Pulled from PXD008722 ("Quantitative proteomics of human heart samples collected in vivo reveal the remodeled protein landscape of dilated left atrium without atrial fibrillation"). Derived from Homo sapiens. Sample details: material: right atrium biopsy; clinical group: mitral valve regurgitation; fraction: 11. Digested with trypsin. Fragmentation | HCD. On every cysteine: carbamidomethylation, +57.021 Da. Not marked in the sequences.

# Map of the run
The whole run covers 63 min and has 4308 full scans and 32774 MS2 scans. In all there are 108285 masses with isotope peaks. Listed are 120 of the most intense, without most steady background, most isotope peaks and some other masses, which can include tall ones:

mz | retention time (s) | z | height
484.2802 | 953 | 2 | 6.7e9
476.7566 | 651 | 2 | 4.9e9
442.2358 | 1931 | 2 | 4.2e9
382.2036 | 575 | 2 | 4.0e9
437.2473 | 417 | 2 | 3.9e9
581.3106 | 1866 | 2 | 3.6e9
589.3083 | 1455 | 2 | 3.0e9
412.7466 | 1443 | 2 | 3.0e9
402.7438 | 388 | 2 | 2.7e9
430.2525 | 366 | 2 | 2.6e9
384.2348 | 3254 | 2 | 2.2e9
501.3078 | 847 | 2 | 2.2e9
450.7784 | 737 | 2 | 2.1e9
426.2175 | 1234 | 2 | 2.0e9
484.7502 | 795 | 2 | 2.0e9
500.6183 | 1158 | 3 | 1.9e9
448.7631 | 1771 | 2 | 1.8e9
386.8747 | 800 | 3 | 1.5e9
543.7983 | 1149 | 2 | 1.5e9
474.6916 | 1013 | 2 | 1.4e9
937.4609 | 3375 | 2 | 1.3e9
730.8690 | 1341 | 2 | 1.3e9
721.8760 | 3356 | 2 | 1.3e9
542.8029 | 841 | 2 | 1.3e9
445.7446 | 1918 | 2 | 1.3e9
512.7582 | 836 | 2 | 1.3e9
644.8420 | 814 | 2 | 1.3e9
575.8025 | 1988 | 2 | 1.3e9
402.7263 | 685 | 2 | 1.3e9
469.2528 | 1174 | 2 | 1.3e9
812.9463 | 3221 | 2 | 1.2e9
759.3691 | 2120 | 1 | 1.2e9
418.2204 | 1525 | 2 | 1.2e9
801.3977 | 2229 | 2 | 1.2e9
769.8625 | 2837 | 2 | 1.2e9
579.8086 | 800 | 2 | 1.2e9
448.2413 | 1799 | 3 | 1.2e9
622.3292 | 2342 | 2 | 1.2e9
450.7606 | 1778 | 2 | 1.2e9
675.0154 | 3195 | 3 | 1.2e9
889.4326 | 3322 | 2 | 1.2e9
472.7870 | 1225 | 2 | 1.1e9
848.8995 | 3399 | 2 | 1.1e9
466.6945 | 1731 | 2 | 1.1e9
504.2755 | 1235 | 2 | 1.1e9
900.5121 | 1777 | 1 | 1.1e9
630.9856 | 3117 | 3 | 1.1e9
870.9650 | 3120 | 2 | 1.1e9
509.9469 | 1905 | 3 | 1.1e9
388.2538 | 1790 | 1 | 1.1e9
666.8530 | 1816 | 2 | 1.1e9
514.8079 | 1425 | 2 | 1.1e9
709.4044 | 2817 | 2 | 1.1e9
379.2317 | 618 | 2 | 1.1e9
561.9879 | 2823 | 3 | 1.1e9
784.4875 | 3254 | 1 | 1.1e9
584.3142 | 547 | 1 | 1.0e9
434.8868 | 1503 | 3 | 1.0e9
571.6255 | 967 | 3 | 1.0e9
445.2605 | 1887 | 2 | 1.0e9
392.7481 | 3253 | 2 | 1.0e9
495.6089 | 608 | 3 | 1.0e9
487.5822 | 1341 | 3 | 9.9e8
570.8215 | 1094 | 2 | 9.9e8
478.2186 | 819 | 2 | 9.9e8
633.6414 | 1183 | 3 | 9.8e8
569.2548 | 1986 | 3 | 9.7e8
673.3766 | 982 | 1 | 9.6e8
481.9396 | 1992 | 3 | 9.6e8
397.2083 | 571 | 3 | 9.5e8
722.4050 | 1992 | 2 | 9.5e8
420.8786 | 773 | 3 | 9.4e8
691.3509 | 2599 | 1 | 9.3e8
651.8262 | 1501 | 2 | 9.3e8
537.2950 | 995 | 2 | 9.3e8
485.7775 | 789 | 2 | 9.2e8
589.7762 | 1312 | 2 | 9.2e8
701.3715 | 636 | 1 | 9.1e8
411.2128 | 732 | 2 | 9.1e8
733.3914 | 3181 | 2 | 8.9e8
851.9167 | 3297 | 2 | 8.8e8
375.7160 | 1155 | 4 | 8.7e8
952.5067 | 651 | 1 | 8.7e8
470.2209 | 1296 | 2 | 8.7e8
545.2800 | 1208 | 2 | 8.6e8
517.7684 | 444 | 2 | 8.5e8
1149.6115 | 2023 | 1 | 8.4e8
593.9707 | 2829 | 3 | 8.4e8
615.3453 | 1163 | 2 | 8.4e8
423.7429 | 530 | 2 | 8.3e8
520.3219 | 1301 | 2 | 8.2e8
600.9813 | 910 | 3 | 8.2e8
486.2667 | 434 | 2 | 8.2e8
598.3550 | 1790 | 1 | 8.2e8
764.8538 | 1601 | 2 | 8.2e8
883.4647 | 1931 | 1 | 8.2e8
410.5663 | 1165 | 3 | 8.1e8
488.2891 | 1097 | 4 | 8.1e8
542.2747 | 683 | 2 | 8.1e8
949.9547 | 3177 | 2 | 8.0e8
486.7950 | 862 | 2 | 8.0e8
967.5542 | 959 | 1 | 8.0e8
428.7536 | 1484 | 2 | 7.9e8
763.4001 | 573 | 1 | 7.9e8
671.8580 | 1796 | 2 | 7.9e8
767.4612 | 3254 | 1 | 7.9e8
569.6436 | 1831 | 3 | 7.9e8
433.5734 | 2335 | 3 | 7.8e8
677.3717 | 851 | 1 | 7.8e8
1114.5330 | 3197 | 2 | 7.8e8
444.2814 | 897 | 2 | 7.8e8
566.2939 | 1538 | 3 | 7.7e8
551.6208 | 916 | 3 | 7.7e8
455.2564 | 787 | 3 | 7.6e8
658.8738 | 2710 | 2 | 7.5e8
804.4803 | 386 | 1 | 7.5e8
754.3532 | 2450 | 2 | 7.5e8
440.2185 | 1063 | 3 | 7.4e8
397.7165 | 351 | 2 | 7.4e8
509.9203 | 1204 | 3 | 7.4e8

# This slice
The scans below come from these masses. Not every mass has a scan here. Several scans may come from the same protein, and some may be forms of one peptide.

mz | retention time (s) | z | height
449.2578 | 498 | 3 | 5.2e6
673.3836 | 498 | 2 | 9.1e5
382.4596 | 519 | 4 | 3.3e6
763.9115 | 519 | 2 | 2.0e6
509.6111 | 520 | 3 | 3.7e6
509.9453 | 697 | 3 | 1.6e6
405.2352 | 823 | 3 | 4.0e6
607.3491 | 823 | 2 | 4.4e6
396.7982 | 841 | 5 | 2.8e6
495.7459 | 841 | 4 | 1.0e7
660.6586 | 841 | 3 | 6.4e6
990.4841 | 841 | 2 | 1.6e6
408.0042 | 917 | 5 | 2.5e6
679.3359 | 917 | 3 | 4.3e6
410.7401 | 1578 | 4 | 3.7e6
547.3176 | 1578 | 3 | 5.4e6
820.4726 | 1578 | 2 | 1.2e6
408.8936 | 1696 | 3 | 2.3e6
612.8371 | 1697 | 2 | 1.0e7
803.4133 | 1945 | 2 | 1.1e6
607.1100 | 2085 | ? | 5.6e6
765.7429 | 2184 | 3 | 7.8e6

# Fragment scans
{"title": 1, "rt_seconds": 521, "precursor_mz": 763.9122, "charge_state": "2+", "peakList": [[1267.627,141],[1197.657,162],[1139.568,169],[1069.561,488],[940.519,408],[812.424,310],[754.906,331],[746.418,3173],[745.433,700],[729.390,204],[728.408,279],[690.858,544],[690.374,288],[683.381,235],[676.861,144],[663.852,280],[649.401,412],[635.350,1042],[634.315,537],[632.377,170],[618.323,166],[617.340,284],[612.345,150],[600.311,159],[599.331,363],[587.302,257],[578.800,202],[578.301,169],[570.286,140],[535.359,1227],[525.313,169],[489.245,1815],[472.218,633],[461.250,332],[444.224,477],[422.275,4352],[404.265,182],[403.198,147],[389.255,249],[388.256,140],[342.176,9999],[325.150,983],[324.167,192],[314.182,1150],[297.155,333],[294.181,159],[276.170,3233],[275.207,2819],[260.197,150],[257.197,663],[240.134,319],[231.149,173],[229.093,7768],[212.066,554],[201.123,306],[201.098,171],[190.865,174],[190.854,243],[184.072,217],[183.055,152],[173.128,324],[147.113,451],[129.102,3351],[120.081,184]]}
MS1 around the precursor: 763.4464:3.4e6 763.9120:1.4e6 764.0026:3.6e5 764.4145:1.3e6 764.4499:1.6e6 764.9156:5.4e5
Rank 1: SLEKEKEASHQLK, 90%
Identified fragments:
* 129.102 = y1-H2O+
* 147.113 = y1+
* 173.128 = a2+
* 201.123 = b2+
* 260.197 = y2+
* 388.256 = y3+
* 525.313 = y4+
* 570.286 = b10++
* 587.302 = b5+
* 599.331 = y10++
* 612.345 = y5+
* 634.315 = b11++
* 663.852 = y11++
* 683.381 = y6+
* 690.858 = b12++
* 754.906 = parent-H2O++
* 812.424 = y7+
* 940.519 = y8+
* 1069.561 = y9+
* 1139.568 = b10+
* 1197.657 = y10+
* 1267.627 = b11+

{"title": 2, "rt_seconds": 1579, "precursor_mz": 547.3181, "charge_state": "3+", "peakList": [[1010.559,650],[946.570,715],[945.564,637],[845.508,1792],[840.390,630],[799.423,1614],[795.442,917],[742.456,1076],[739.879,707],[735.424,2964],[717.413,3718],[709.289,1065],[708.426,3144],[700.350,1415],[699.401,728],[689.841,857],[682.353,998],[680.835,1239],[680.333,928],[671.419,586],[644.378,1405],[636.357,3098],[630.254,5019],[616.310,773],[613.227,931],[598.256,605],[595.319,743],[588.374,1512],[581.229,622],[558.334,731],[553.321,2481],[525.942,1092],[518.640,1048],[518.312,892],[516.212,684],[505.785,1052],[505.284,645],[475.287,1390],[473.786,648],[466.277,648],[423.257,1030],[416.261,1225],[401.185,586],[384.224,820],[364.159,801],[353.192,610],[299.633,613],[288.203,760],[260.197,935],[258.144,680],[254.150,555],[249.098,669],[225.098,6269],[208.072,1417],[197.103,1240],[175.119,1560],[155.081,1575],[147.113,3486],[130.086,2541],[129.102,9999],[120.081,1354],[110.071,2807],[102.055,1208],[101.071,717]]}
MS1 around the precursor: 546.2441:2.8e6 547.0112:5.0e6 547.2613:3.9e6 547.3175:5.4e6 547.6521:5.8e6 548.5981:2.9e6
Rank 1: SHKLESIKEITNLK, 99%
Identified fragments:
* 102.055 = imm. E
* 110.071 = imm. H
* 129.102 = y1-H2O+
* 130.086 = y1-NH3+
* 147.113 = y1+
* 197.103 = a2+
* 225.098 = b2+
* 260.197 = y2+
* 353.192 = b3+
* 423.257 = y7++
* 466.277 = b4+
* 475.287 = y4+
* 588.374 = y5+
* 595.319 = b5+
* 644.378 = y11++
* 682.353 = b6+
* 699.401 = y6-H2O+
* 708.426 = y12++
* 717.413 = y6+
* 795.442 = b7+
* 845.508 = y7+

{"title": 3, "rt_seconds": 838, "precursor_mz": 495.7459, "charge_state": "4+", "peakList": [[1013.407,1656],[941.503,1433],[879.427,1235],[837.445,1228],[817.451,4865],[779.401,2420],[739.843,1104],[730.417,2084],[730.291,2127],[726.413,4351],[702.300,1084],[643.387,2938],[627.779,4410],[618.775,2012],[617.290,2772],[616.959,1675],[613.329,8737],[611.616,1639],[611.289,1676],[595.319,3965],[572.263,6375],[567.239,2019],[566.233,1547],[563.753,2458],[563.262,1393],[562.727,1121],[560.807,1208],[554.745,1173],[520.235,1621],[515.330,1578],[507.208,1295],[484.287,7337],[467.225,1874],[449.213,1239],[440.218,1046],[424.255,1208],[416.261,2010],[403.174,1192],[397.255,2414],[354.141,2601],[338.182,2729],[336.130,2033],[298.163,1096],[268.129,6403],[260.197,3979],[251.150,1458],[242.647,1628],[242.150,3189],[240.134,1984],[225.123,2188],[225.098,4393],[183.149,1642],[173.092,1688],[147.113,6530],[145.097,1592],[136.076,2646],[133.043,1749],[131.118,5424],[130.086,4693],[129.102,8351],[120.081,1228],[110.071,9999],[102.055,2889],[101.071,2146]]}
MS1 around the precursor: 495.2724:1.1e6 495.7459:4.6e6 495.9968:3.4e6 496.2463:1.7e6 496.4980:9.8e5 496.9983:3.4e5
Rank 1: LQDKQEHCSQLESHLK, 99%
Identified fragments:
* 101.071 = imm. Q
* 102.055 = imm. E
* 110.071 = imm. H
* 129.102 = y1-H2O+
* 130.086 = y1-NH3+
* 133.043 = imm. C(cam)
* 147.113 = y1+
* 225.098 = internal-SH
* 225.123 = b2-NH3+
* 242.150 = b2+
* 242.647 = y4++
* 251.150 = internal-HL
* 260.197 = y2+
* 298.163 = b5-H2O++
* 336.130 = internal-ESH-H2O
* 338.182 = internal-SHL
* 354.141 = internal-ESH
* 397.255 = y3+
* 440.218 = b7++
* 467.225 = internal-LESH
* 484.287 = y4+
* 520.235 = b8++
* 554.745 = b9-H2O++
* 563.753 = b9++
* 595.319 = b5-H2O+
* 611.289 = y10-NH3++
* 613.329 = b5+
* 618.775 = b10-H2O++
* 627.779 = b10++
* 726.413 = y6+
* 739.843 = b12-H2O++
* 837.445 = y7-NH3+
* 879.427 = b7+
* 941.503 = y8+

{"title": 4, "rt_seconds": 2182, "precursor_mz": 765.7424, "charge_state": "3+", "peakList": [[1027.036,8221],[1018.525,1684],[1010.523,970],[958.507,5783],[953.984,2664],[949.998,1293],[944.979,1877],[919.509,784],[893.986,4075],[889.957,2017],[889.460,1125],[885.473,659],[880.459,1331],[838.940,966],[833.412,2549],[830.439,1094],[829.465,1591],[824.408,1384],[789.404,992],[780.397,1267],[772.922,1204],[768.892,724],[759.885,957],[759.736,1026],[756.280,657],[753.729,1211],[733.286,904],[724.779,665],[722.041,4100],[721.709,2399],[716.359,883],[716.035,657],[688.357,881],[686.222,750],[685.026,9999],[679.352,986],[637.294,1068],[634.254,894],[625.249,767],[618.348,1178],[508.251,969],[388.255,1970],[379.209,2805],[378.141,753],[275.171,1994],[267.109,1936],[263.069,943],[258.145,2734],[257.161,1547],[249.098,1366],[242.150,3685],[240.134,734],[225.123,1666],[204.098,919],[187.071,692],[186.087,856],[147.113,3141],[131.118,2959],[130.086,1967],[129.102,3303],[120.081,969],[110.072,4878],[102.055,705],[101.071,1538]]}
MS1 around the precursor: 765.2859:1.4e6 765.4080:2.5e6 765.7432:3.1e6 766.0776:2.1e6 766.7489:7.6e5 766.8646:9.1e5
Rank 1: IQHEELNNRIQTTVTELQK picked at isotope +1, 99%
Identified fragments:
* 101.071 = imm. Q
* 102.055 = imm. E
* 110.072 = imm. H
* 129.102 = y1-H2O+
* 130.086 = y1-NH3+
* 147.113 = y1+
* 225.123 = b2-NH3+
* 242.150 = b2+
* 249.098 = internal-HE-H2O
* 257.161 = y2-H2O+
* 258.145 = y2-NH3+
* 267.109 = internal-HE
* 275.171 = y2+
* 379.209 = b3+
* 388.255 = y3+
* 508.251 = b4+
* 618.348 = y5+
* 637.294 = b5+
* 679.352 = b11-H2O++
* 685.026 = y17+++
* 688.357 = b11++
* 759.736 = parent-NH3+++
* 772.922 = y13++
* 780.397 = b13-H2O++
* 789.404 = b13++
* 829.465 = y14++
* 838.940 = b14++
* 880.459 = b15-H2O++
* 885.473 = y15-NH3++
* 889.460 = b15++
* 889.957 = b15++ iso1
* 893.986 = y15++
* 919.509 = y8+
* 944.979 = b16-H2O++
* 949.998 = y16-NH3++
* 953.984 = b16++
* 958.507 = y16++
* 1010.523 = b17++
* 1018.525 = y17-NH3++
* 1027.036 = y17++

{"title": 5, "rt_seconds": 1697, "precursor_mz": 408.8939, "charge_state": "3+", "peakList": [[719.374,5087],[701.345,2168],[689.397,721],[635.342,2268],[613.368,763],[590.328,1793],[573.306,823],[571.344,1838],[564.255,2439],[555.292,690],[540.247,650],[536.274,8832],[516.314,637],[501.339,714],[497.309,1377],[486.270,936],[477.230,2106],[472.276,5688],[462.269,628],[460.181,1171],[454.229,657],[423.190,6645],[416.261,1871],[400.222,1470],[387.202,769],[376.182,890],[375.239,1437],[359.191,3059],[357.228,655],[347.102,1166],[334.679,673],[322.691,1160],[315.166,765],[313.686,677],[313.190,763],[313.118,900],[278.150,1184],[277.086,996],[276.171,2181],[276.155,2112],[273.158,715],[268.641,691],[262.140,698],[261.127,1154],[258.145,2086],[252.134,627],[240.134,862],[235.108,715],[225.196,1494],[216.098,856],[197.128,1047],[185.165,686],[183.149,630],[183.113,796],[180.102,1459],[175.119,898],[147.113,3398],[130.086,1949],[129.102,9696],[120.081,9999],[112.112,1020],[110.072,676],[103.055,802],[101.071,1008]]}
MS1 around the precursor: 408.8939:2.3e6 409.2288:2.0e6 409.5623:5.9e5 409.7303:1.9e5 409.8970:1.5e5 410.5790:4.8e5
Rank 1: FKVSQVIM[+15.9949]EK, 99%
Identified fragments:
* 101.071 = imm. Q
* 120.081 = imm. F
* 129.102 = y1-H2O+
* 130.086 = y1-NH3+
* 147.113 = y1+
* 216.098 = internal-SQ
* 258.145 = y2-H2O+
* 261.127 = internal-IM[+15.9949]
* 268.641 = y4++
* 276.155 = y2+
* 276.171 = b2+
* 277.086 = internal-M[+15.9949]E
* 315.166 = internal-VSQ
* 357.228 = b3-H2O+
* 359.191 = y3-CH4SO+
* 375.239 = b3+
* 423.190 = y3+
* 462.269 = b4+
* 472.276 = y4-CH4SO+
* 536.274 = y4+
* 571.344 = y5-CH4SO+
* 573.306 = b5-NH3+
* 590.328 = b5+
* 635.342 = y5+
* 689.397 = b6+

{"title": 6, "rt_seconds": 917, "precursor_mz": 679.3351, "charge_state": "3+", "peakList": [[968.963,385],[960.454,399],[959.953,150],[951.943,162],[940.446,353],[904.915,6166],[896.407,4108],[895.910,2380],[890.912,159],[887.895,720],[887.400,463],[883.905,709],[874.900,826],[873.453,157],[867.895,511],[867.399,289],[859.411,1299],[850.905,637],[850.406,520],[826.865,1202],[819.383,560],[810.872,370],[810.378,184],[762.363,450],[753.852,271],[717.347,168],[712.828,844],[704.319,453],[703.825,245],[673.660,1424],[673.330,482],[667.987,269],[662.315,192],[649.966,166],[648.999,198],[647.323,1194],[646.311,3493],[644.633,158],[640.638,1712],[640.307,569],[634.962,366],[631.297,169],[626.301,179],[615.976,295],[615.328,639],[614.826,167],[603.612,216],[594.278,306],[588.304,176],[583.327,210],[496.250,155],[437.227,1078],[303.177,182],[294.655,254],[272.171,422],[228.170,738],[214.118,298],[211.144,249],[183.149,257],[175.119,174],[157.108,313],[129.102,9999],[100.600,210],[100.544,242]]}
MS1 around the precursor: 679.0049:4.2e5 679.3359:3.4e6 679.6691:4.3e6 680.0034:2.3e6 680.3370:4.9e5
Rank 1: VKGNNVYCLDRECRPR, 99%
Identified fragments:
* 157.108 = y1-H2O+
* 175.119 = y1+
* 211.144 = b2-NH3+
* 214.118 = internal-NV
* 228.170 = b2+
* 272.171 = y2+
* 294.655 = y4++
* 437.227 = y6++
* 496.250 = b5-NH3+
* 588.304 = y4+
* 603.612 = y14+++
* 631.297 = y9++
* 646.311 = y15+++
* 673.330 = parent-H2O+++
* 673.660 = parent-NH3+++
* 703.825 = y10-H2O++
* 704.319 = y10-NH3++
* 712.828 = y10++
* 717.347 = y5+
* 753.852 = y11-NH3++
* 762.363 = y11++
* 810.378 = y12-H2O++
* 810.872 = y12-NH3++
* 819.383 = y12++
* 867.399 = y13-H2O++
* 867.895 = y13-NH3++
* 873.453 = y6+
* 895.910 = y14-H2O++
* 896.407 = y14-NH3++
* 904.915 = y14++
* 959.953 = y15-H2O++
* 960.454 = y15-NH3++
* 968.963 = y15++

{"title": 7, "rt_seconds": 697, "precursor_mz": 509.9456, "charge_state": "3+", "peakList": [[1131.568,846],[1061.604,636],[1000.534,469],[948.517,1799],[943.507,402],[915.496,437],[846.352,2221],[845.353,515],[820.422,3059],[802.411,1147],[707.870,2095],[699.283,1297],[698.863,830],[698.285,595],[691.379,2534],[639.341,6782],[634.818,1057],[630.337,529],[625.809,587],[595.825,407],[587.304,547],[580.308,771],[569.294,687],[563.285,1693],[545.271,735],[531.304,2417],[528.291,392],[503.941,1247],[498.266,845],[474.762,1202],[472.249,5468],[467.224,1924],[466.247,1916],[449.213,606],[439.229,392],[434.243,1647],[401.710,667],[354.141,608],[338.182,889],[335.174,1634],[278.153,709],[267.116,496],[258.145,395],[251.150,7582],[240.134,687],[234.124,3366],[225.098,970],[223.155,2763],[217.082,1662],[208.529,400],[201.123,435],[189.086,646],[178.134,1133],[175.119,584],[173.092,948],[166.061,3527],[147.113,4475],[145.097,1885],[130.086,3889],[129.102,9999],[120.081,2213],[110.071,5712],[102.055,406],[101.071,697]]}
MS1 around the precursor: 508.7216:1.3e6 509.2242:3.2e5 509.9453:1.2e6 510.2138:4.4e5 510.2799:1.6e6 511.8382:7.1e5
Rank 1: LHSEIKEKEVGMK, 99%
Identified fragments:
* 102.055 = imm. E
* 110.071 = imm. H
* 129.102 = y1-H2O+
* 130.086 = y1-NH3+
* 147.113 = y1+
* 189.086 = internal-SE-CO
* 217.082 = internal-SE
* 223.155 = a2+
* 225.098 = internal-HS
* 240.134 = internal-KE-H2O
* 251.150 = b2+
* 258.145 = internal-KE
* 278.153 = y2+
* 335.174 = y3+
* 338.182 = b3+
* 354.141 = internal-HSE
* 401.710 = y7-H2O++
* 434.243 = y4+
* 439.229 = a4+
* 449.213 = b4-H2O+
* 466.247 = y8-NH3++
* 467.224 = b4+
* 472.249 = y12+++
* 474.762 = y8++
* 503.941 = parent-H2O+++
* 531.304 = y9++
* 545.271 = y5-H2O+
* 563.285 = y5+
* 580.308 = b5+
* 595.825 = y10++
* 630.337 = y11-H2O++
* 639.341 = y11++
* 691.379 = y6+
* 698.863 = y12-H2O++
* 707.870 = y12++
* 802.411 = y7-H2O+
* 820.422 = y7+
* 948.517 = y8+
* 1061.604 = y9+

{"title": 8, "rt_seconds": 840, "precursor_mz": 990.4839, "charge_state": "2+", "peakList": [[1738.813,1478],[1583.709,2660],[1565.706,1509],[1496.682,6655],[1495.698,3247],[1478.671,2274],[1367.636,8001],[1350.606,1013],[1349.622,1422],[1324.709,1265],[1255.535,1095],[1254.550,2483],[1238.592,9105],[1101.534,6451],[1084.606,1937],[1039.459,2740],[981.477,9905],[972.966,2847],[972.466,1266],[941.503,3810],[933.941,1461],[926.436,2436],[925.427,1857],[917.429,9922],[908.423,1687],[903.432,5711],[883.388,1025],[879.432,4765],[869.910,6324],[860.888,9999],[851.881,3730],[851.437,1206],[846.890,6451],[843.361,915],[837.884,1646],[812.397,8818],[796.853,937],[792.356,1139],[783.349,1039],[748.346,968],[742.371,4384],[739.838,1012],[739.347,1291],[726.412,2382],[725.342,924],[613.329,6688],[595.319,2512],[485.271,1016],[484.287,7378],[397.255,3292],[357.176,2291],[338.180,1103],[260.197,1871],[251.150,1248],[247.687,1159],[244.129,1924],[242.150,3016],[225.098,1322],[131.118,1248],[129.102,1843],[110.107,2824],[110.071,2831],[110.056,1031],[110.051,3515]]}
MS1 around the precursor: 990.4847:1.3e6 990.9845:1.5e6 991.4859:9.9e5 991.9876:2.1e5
Same neutral mass as scan 3, in a different charge state and at about the same time. The peaks in common include that scan's b2+, b5+, b7+, y2+, y3+, y4+, y6+ and y8+.
Rank 1: LQDKQEHCSQLESHLK, 99%
Identified fragments:
* 110.071 = imm. H
* 129.102 = y1-H2O+
* 225.098 = internal-SH
* 242.150 = b2+
* 244.129 = internal-DK
* 251.150 = internal-HL
* 260.197 = y2+
* 338.180 = internal-SHL
* 357.176 = b3+
* 397.255 = y3+
* 484.287 = y4+
* 485.271 = b4+
* 595.319 = b5-H2O+
* 613.329 = b5+
* 725.342 = b6-NH3+
* 726.412 = y6+
* 739.347 = y12-H2O++
* 739.838 = b12-H2O++
* 742.371 = b6+
* 748.346 = y12++
* 783.349 = b13-H2O++
* 792.356 = b13++
* 812.397 = y13++
* 851.437 = a7+
* 851.881 = b14-H2O++
* 860.888 = b14++
* 869.910 = y14++
* 879.432 = b7+
* 908.423 = b15-H2O++
* 917.429 = b15++
* 925.427 = y15-NH3++
* 933.941 = y15++
* 941.503 = y8+
* 981.477 = parent-H2O++
* 1039.459 = b8+
* 1101.534 = y9+
* 1238.592 = y10+
* 1254.550 = b10+
* 1349.622 = b11-H2O+
* 1350.606 = b11-NH3+
* 1367.636 = b11+
* 1478.671 = b12-H2O+
* 1495.698 = y12+
* 1496.682 = b12+
* 1565.706 = b13-H2O+
* 1583.709 = b13+
* 1738.813 = y14+

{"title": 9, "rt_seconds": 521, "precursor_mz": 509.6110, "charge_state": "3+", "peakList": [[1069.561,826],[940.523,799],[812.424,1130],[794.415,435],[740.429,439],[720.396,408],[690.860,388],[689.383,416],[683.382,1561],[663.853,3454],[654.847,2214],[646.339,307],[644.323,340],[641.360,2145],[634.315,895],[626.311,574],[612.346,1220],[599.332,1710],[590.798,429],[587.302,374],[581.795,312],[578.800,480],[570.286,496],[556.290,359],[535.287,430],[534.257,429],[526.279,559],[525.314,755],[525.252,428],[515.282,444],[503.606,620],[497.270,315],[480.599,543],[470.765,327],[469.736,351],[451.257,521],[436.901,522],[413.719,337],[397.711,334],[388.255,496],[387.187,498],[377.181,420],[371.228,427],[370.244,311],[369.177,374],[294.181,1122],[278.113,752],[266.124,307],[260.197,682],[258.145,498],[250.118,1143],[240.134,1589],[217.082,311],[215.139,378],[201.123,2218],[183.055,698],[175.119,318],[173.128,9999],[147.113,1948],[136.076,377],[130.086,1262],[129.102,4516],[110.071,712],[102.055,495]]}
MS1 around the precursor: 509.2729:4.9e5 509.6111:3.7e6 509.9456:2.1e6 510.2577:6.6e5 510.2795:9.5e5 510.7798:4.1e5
Same neutral mass as scan 1, at another charge and at about the same time. Recurring here: scan 1's y4+, y5+, y6+, y7+, y8+, y9+, y10++ and y11++.
Rank 1: SLEKEKEASHQLK, 99%
Identified fragments:
* 102.055 = imm. E
* 110.071 = imm. H
* 129.102 = y1-H2O+
* 130.086 = y1-NH3+
* 147.113 = y1+
* 173.128 = a2+
* 201.123 = b2+
* 240.134 = internal-EK-H2O
* 258.145 = internal-EK
* 260.197 = y2+
* 266.124 = internal-HQ
* 369.177 = internal-EKE-H2O
* 370.244 = y3-H2O+
* 371.228 = y3-NH3+
* 387.187 = internal-EKE
* 388.255 = y3+
* 397.711 = y7-H2O++
* 413.719 = b7-H2O++
* 470.765 = y8++
* 480.599 = y12+++
* 503.606 = parent-H2O+++
* 515.282 = internal-EKEK
* 525.314 = y4+
* 526.279 = y9-H2O++
* 535.287 = y9++
* 570.286 = b10++
* 587.302 = b5+
* 599.332 = y10++
* 612.346 = y5+
* 634.315 = b11++
* 654.847 = y11-H2O++
* 663.853 = y11++
* 683.382 = y6+
* 690.860 = b12++
* 720.396 = y12++
* 794.415 = y7-H2O+
* 812.424 = y7+
* 940.523 = y8+
* 1069.561 = y9+

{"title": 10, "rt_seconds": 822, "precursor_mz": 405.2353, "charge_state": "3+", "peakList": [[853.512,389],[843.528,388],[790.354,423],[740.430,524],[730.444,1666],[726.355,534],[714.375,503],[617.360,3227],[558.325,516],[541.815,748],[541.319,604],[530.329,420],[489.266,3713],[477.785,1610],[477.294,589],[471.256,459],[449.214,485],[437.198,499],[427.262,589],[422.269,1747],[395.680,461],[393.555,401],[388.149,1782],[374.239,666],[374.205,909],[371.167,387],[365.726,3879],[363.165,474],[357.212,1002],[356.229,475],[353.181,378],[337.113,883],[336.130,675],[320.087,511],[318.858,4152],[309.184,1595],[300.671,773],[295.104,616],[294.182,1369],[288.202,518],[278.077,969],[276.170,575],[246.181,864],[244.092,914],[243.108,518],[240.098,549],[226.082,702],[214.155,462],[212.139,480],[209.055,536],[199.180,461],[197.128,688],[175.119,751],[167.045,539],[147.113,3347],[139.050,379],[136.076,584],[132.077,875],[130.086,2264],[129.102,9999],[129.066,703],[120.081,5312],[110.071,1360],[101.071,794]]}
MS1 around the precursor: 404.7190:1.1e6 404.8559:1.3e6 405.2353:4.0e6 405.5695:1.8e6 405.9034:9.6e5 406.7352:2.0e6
Rank 1: NQQILKDQVK, 99%
Identified fragments:
* 101.071 = imm. Q
* 129.102 = y1-H2O+
* 130.086 = y1-NH3+
* 147.113 = y1+
* 226.082 = b2-NH3+
* 243.108 = b2+
* 244.092 = internal-DQ
* 246.181 = y2+
* 300.671 = y5-NH3++
* 309.184 = y5++
* 356.229 = y3-H2O+
* 357.212 = y3-NH3+
* 365.726 = y6++
* 371.167 = b3+
* 374.239 = y3+
* 422.269 = y7++
* 471.256 = y4-H2O+
* 477.294 = y8-H2O++
* 477.785 = y8-NH3++
* 489.266 = y4+
* 541.319 = y9-H2O++
* 541.815 = y9-NH3++
* 617.360 = y5+
* 730.444 = y6+
* 843.528 = y7+

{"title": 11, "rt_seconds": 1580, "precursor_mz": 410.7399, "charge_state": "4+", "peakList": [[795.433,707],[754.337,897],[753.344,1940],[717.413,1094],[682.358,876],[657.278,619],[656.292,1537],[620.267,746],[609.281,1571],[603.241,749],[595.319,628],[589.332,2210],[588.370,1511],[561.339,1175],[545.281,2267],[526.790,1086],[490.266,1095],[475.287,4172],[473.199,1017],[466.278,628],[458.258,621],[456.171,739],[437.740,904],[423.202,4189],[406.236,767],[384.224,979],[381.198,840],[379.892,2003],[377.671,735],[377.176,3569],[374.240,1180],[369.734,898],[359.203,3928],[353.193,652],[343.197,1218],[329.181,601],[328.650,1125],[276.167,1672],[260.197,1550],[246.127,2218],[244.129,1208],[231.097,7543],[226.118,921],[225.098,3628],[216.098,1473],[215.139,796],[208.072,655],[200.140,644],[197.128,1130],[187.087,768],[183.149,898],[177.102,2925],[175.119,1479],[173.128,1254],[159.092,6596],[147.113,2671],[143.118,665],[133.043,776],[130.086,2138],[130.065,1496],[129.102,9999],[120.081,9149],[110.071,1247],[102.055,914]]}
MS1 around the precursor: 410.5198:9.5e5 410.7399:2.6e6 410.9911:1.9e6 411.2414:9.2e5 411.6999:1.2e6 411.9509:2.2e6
The same neutral mass as scan 2, in a different charge state and at about the same time. The peaks in common include scan 2's b4+, b5+, b7+, y1+, y2+, y4+, y5+ and y6+.
Rank 1: SHKLESIKEITNLK, 99%
Identified fragments:
* 102.055 = imm. E
* 110.071 = imm. H
* 129.102 = y1-H2O+
* 130.086 = y1-NH3+
* 147.113 = y1+
* 177.102 = b3++
* 225.098 = b2+
* 260.197 = y2+
* 329.181 = internal-ITN
* 353.193 = b3+
* 374.240 = y3+
* 406.236 = parent-H2O++++
* 458.258 = y4-NH3+
* 466.278 = b4+
* 475.287 = y4+
* 526.790 = b9++
* 588.370 = y5+
* 595.319 = b5+
* 717.413 = y6+
* 795.433 = b7+

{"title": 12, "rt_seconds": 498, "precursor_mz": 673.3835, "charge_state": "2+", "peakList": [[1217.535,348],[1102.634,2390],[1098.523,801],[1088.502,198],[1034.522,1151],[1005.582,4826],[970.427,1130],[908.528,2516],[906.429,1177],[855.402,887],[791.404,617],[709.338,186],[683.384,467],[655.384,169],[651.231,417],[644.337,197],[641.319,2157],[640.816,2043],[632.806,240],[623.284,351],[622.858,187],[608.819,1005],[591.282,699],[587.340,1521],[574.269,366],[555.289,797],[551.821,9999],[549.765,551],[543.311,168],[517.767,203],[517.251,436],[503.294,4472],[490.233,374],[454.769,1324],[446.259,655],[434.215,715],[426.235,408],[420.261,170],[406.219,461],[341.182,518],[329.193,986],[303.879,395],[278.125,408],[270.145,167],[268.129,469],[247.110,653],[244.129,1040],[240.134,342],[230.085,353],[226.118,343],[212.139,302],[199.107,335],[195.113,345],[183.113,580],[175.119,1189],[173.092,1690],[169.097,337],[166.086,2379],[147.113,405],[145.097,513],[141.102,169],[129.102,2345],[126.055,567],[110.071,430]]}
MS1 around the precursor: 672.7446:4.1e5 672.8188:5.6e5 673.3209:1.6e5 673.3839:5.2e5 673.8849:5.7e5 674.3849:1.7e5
Rank 1: TAAPPPKKPEGPR, 99%
Identified fragments:
* 141.102 = internal-AP-CO
* 145.097 = a2+
* 169.097 = internal-AP
* 173.092 = b2+
* 175.119 = y1+
* 195.113 = internal-PP
* 226.118 = b3-H2O+
* 240.134 = internal-AAP
* 244.129 = b3+
* 329.193 = y3+
* 341.182 = b4+
* 420.261 = internal-PPPK
* 446.259 = y8-NH3++
* 454.769 = y8++
* 503.294 = y9++
* 543.311 = y10-NH3++
* 551.821 = y10++
* 555.289 = y5+
* 587.340 = y11++
* 622.858 = y12++
* 683.384 = y6+
* 908.528 = y8+
* 1005.582 = y9+
* 1102.634 = y10+

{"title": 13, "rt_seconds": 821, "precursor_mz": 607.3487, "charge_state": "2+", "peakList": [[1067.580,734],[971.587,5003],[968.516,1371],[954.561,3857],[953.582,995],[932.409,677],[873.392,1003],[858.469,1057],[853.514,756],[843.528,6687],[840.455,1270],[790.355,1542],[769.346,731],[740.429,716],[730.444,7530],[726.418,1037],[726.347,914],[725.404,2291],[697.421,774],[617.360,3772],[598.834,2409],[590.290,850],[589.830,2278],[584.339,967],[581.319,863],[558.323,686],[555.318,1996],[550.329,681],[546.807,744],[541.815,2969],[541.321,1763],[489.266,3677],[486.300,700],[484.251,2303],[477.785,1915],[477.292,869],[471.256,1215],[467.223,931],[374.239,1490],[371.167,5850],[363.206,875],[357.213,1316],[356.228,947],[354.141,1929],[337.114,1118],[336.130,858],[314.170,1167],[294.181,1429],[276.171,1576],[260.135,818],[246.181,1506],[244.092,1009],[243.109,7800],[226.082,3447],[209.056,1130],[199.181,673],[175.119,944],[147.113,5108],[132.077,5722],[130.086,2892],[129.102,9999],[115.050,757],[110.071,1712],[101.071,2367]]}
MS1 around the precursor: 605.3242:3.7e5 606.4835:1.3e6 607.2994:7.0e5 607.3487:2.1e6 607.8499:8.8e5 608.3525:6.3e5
The same neutral mass as scan 10, in a different charge state and at about the same time. Recurring here: scan 10's b3+, y1+, y2+, y3+, y4+, y5+, y6+ and y7+.
Rank 1: NQQILKDQVK, 99%
Identified fragments:
* 101.071 = imm. Q
* 129.102 = y1-H2O+
* 130.086 = y1-NH3+
* 147.113 = y1+
* 226.082 = b2-NH3+
* 243.109 = b2+
* 244.092 = internal-DQ
* 246.181 = y2+
* 354.141 = b3-NH3+
* 356.228 = y3-H2O+
* 357.213 = y3-NH3+
* 371.167 = b3+
* 374.239 = y3+
* 467.223 = b4-NH3+
* 471.256 = y4-H2O+
* 477.292 = y8-H2O++
* 477.785 = y8-NH3++
* 484.251 = b4+
* 486.300 = y8++
* 489.266 = y4+
* 541.321 = y9-H2O++
* 541.815 = y9-NH3++
* 550.329 = y9++
* 598.834 = parent-NH3++
* 617.360 = y5+
* 730.444 = y6+
* 840.455 = b7+
* 843.528 = y7+
* 953.582 = y8-H2O+
* 954.561 = y8-NH3+
* 968.516 = b8+
* 971.587 = y8+
* 1067.580 = b9+

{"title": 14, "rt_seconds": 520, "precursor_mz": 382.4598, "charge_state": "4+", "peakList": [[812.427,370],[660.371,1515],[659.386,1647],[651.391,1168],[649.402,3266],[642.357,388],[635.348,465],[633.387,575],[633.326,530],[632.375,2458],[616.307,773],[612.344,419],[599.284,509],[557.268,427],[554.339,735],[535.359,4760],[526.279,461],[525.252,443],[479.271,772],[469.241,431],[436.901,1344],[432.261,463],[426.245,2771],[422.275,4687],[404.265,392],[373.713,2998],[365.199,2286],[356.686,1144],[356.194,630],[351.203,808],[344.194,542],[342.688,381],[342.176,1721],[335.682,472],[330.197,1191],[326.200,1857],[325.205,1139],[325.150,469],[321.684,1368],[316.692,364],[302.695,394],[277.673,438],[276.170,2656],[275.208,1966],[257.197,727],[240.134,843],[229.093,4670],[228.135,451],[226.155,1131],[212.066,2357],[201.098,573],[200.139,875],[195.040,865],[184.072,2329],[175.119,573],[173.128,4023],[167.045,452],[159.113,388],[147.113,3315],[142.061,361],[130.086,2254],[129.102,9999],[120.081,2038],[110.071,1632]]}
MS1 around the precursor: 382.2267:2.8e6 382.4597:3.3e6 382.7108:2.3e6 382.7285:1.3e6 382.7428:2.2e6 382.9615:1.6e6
The same neutral mass as scan 1, in a different charge state and at about the same time. Shared peaks include scan 1's y1+, y5+ and y7+.
Rank 1: SLEKEKEASHQLK, 90%
Identified fragments:
* 110.071 = imm. H
* 129.102 = y1-H2O+
* 130.086 = y1-NH3+
* 147.113 = y1+
* 173.128 = a2+
* 526.279 = y9-H2O++
* 612.344 = y5+
* 812.427 = y7+

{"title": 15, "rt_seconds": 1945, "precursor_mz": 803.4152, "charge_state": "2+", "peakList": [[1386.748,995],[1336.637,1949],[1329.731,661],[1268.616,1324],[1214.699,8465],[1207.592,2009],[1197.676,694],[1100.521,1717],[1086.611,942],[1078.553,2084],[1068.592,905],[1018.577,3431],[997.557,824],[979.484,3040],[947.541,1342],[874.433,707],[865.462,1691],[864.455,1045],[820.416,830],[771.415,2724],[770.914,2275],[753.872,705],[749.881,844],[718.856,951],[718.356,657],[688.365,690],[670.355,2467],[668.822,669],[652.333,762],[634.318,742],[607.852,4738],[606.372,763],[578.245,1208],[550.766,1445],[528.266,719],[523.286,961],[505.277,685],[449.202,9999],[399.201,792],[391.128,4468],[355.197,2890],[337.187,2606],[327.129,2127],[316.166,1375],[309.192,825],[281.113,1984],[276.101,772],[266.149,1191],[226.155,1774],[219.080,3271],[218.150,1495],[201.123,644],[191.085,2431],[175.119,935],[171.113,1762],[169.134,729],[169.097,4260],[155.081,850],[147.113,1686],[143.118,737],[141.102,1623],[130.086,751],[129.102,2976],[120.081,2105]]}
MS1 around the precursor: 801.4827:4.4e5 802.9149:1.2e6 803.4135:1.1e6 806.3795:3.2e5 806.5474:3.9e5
Rank 1: M[+15.9949]AGDPVANVRFNVAK picked at isotope +1, 99%
Identified fragments:
* 120.081 = imm. F
* 129.102 = y1-H2O+
* 130.086 = y1-NH3+
* 147.113 = y1+
* 155.081 = b2-CH4SO+
* 191.085 = a2+
* 201.123 = y2-NH3+
* 218.150 = y2+
* 219.080 = b2+
* 276.101 = b3+
* 327.129 = b4-CH4SO+
* 391.128 = b4+
* 607.852 = y11++
* 770.914 = parent-CH4SO++
* 771.415 = parent-CH4SO++ iso1
* 947.541 = y8+
* 1018.577 = y9+
* 1197.676 = y11-NH3+
* 1214.699 = y11+
* 1329.731 = y12+
* 1386.748 = y13+

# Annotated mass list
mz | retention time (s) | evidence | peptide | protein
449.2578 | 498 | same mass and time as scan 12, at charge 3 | TAAPPPKKPEGPR | ABCB8
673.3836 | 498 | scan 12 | TAAPPPKKPEGPR | ABCB8
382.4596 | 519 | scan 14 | SLEKEKEASHQLK | EEA1
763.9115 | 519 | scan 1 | SLEKEKEASHQLK | EEA1
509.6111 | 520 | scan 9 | SLEKEKEASHQLK | EEA1
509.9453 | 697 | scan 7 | LHSEIKEKEVGMK | EEA1
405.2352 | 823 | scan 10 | NQQILKDQVK | EEA1
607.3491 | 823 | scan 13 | NQQILKDQVK | EEA1
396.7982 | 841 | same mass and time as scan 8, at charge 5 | LQDKQEHCSQLESHLK | EEA1
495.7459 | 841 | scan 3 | LQDKQEHCSQLESHLK | EEA1
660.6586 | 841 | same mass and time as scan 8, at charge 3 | LQDKQEHCSQLESHLK | EEA1
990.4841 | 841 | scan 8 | LQDKQEHCSQLESHLK | EEA1
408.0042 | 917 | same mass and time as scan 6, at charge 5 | VKGNNVYCLDRECRPR | COPA
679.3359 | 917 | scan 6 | VKGNNVYCLDRECRPR | COPA
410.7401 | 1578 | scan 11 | SHKLESIKEITNLK | EEA1
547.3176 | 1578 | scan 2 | SHKLESIKEITNLK | EEA1
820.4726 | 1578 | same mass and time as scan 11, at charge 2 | SHKLESIKEITNLK | EEA1
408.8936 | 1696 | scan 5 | FKVSQVIM[+15.9949]EK | PSIP1
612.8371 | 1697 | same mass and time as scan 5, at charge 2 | FKVSQVIM[+15.9949]EK | PSIP1
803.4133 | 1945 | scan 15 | M[+15.9949]AGDPVANVRFNVAK picked at isotope +1 | PPP2R1A
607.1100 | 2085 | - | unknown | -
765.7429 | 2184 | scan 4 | IQHEELNNRIQTTVTELQK picked at isotope +1 | EEA1

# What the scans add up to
- Scans 1, 2, 3, 4, 7, 8, 9, 10, 11, 13 and 14: 6 peptides of Early endosome antigen 1 (EEA1, Q15075). These scans cover residues 697-712, 825-843, 918-930, 1149-1162, 1192-1201 and 1218-1230 of its 1411 residues.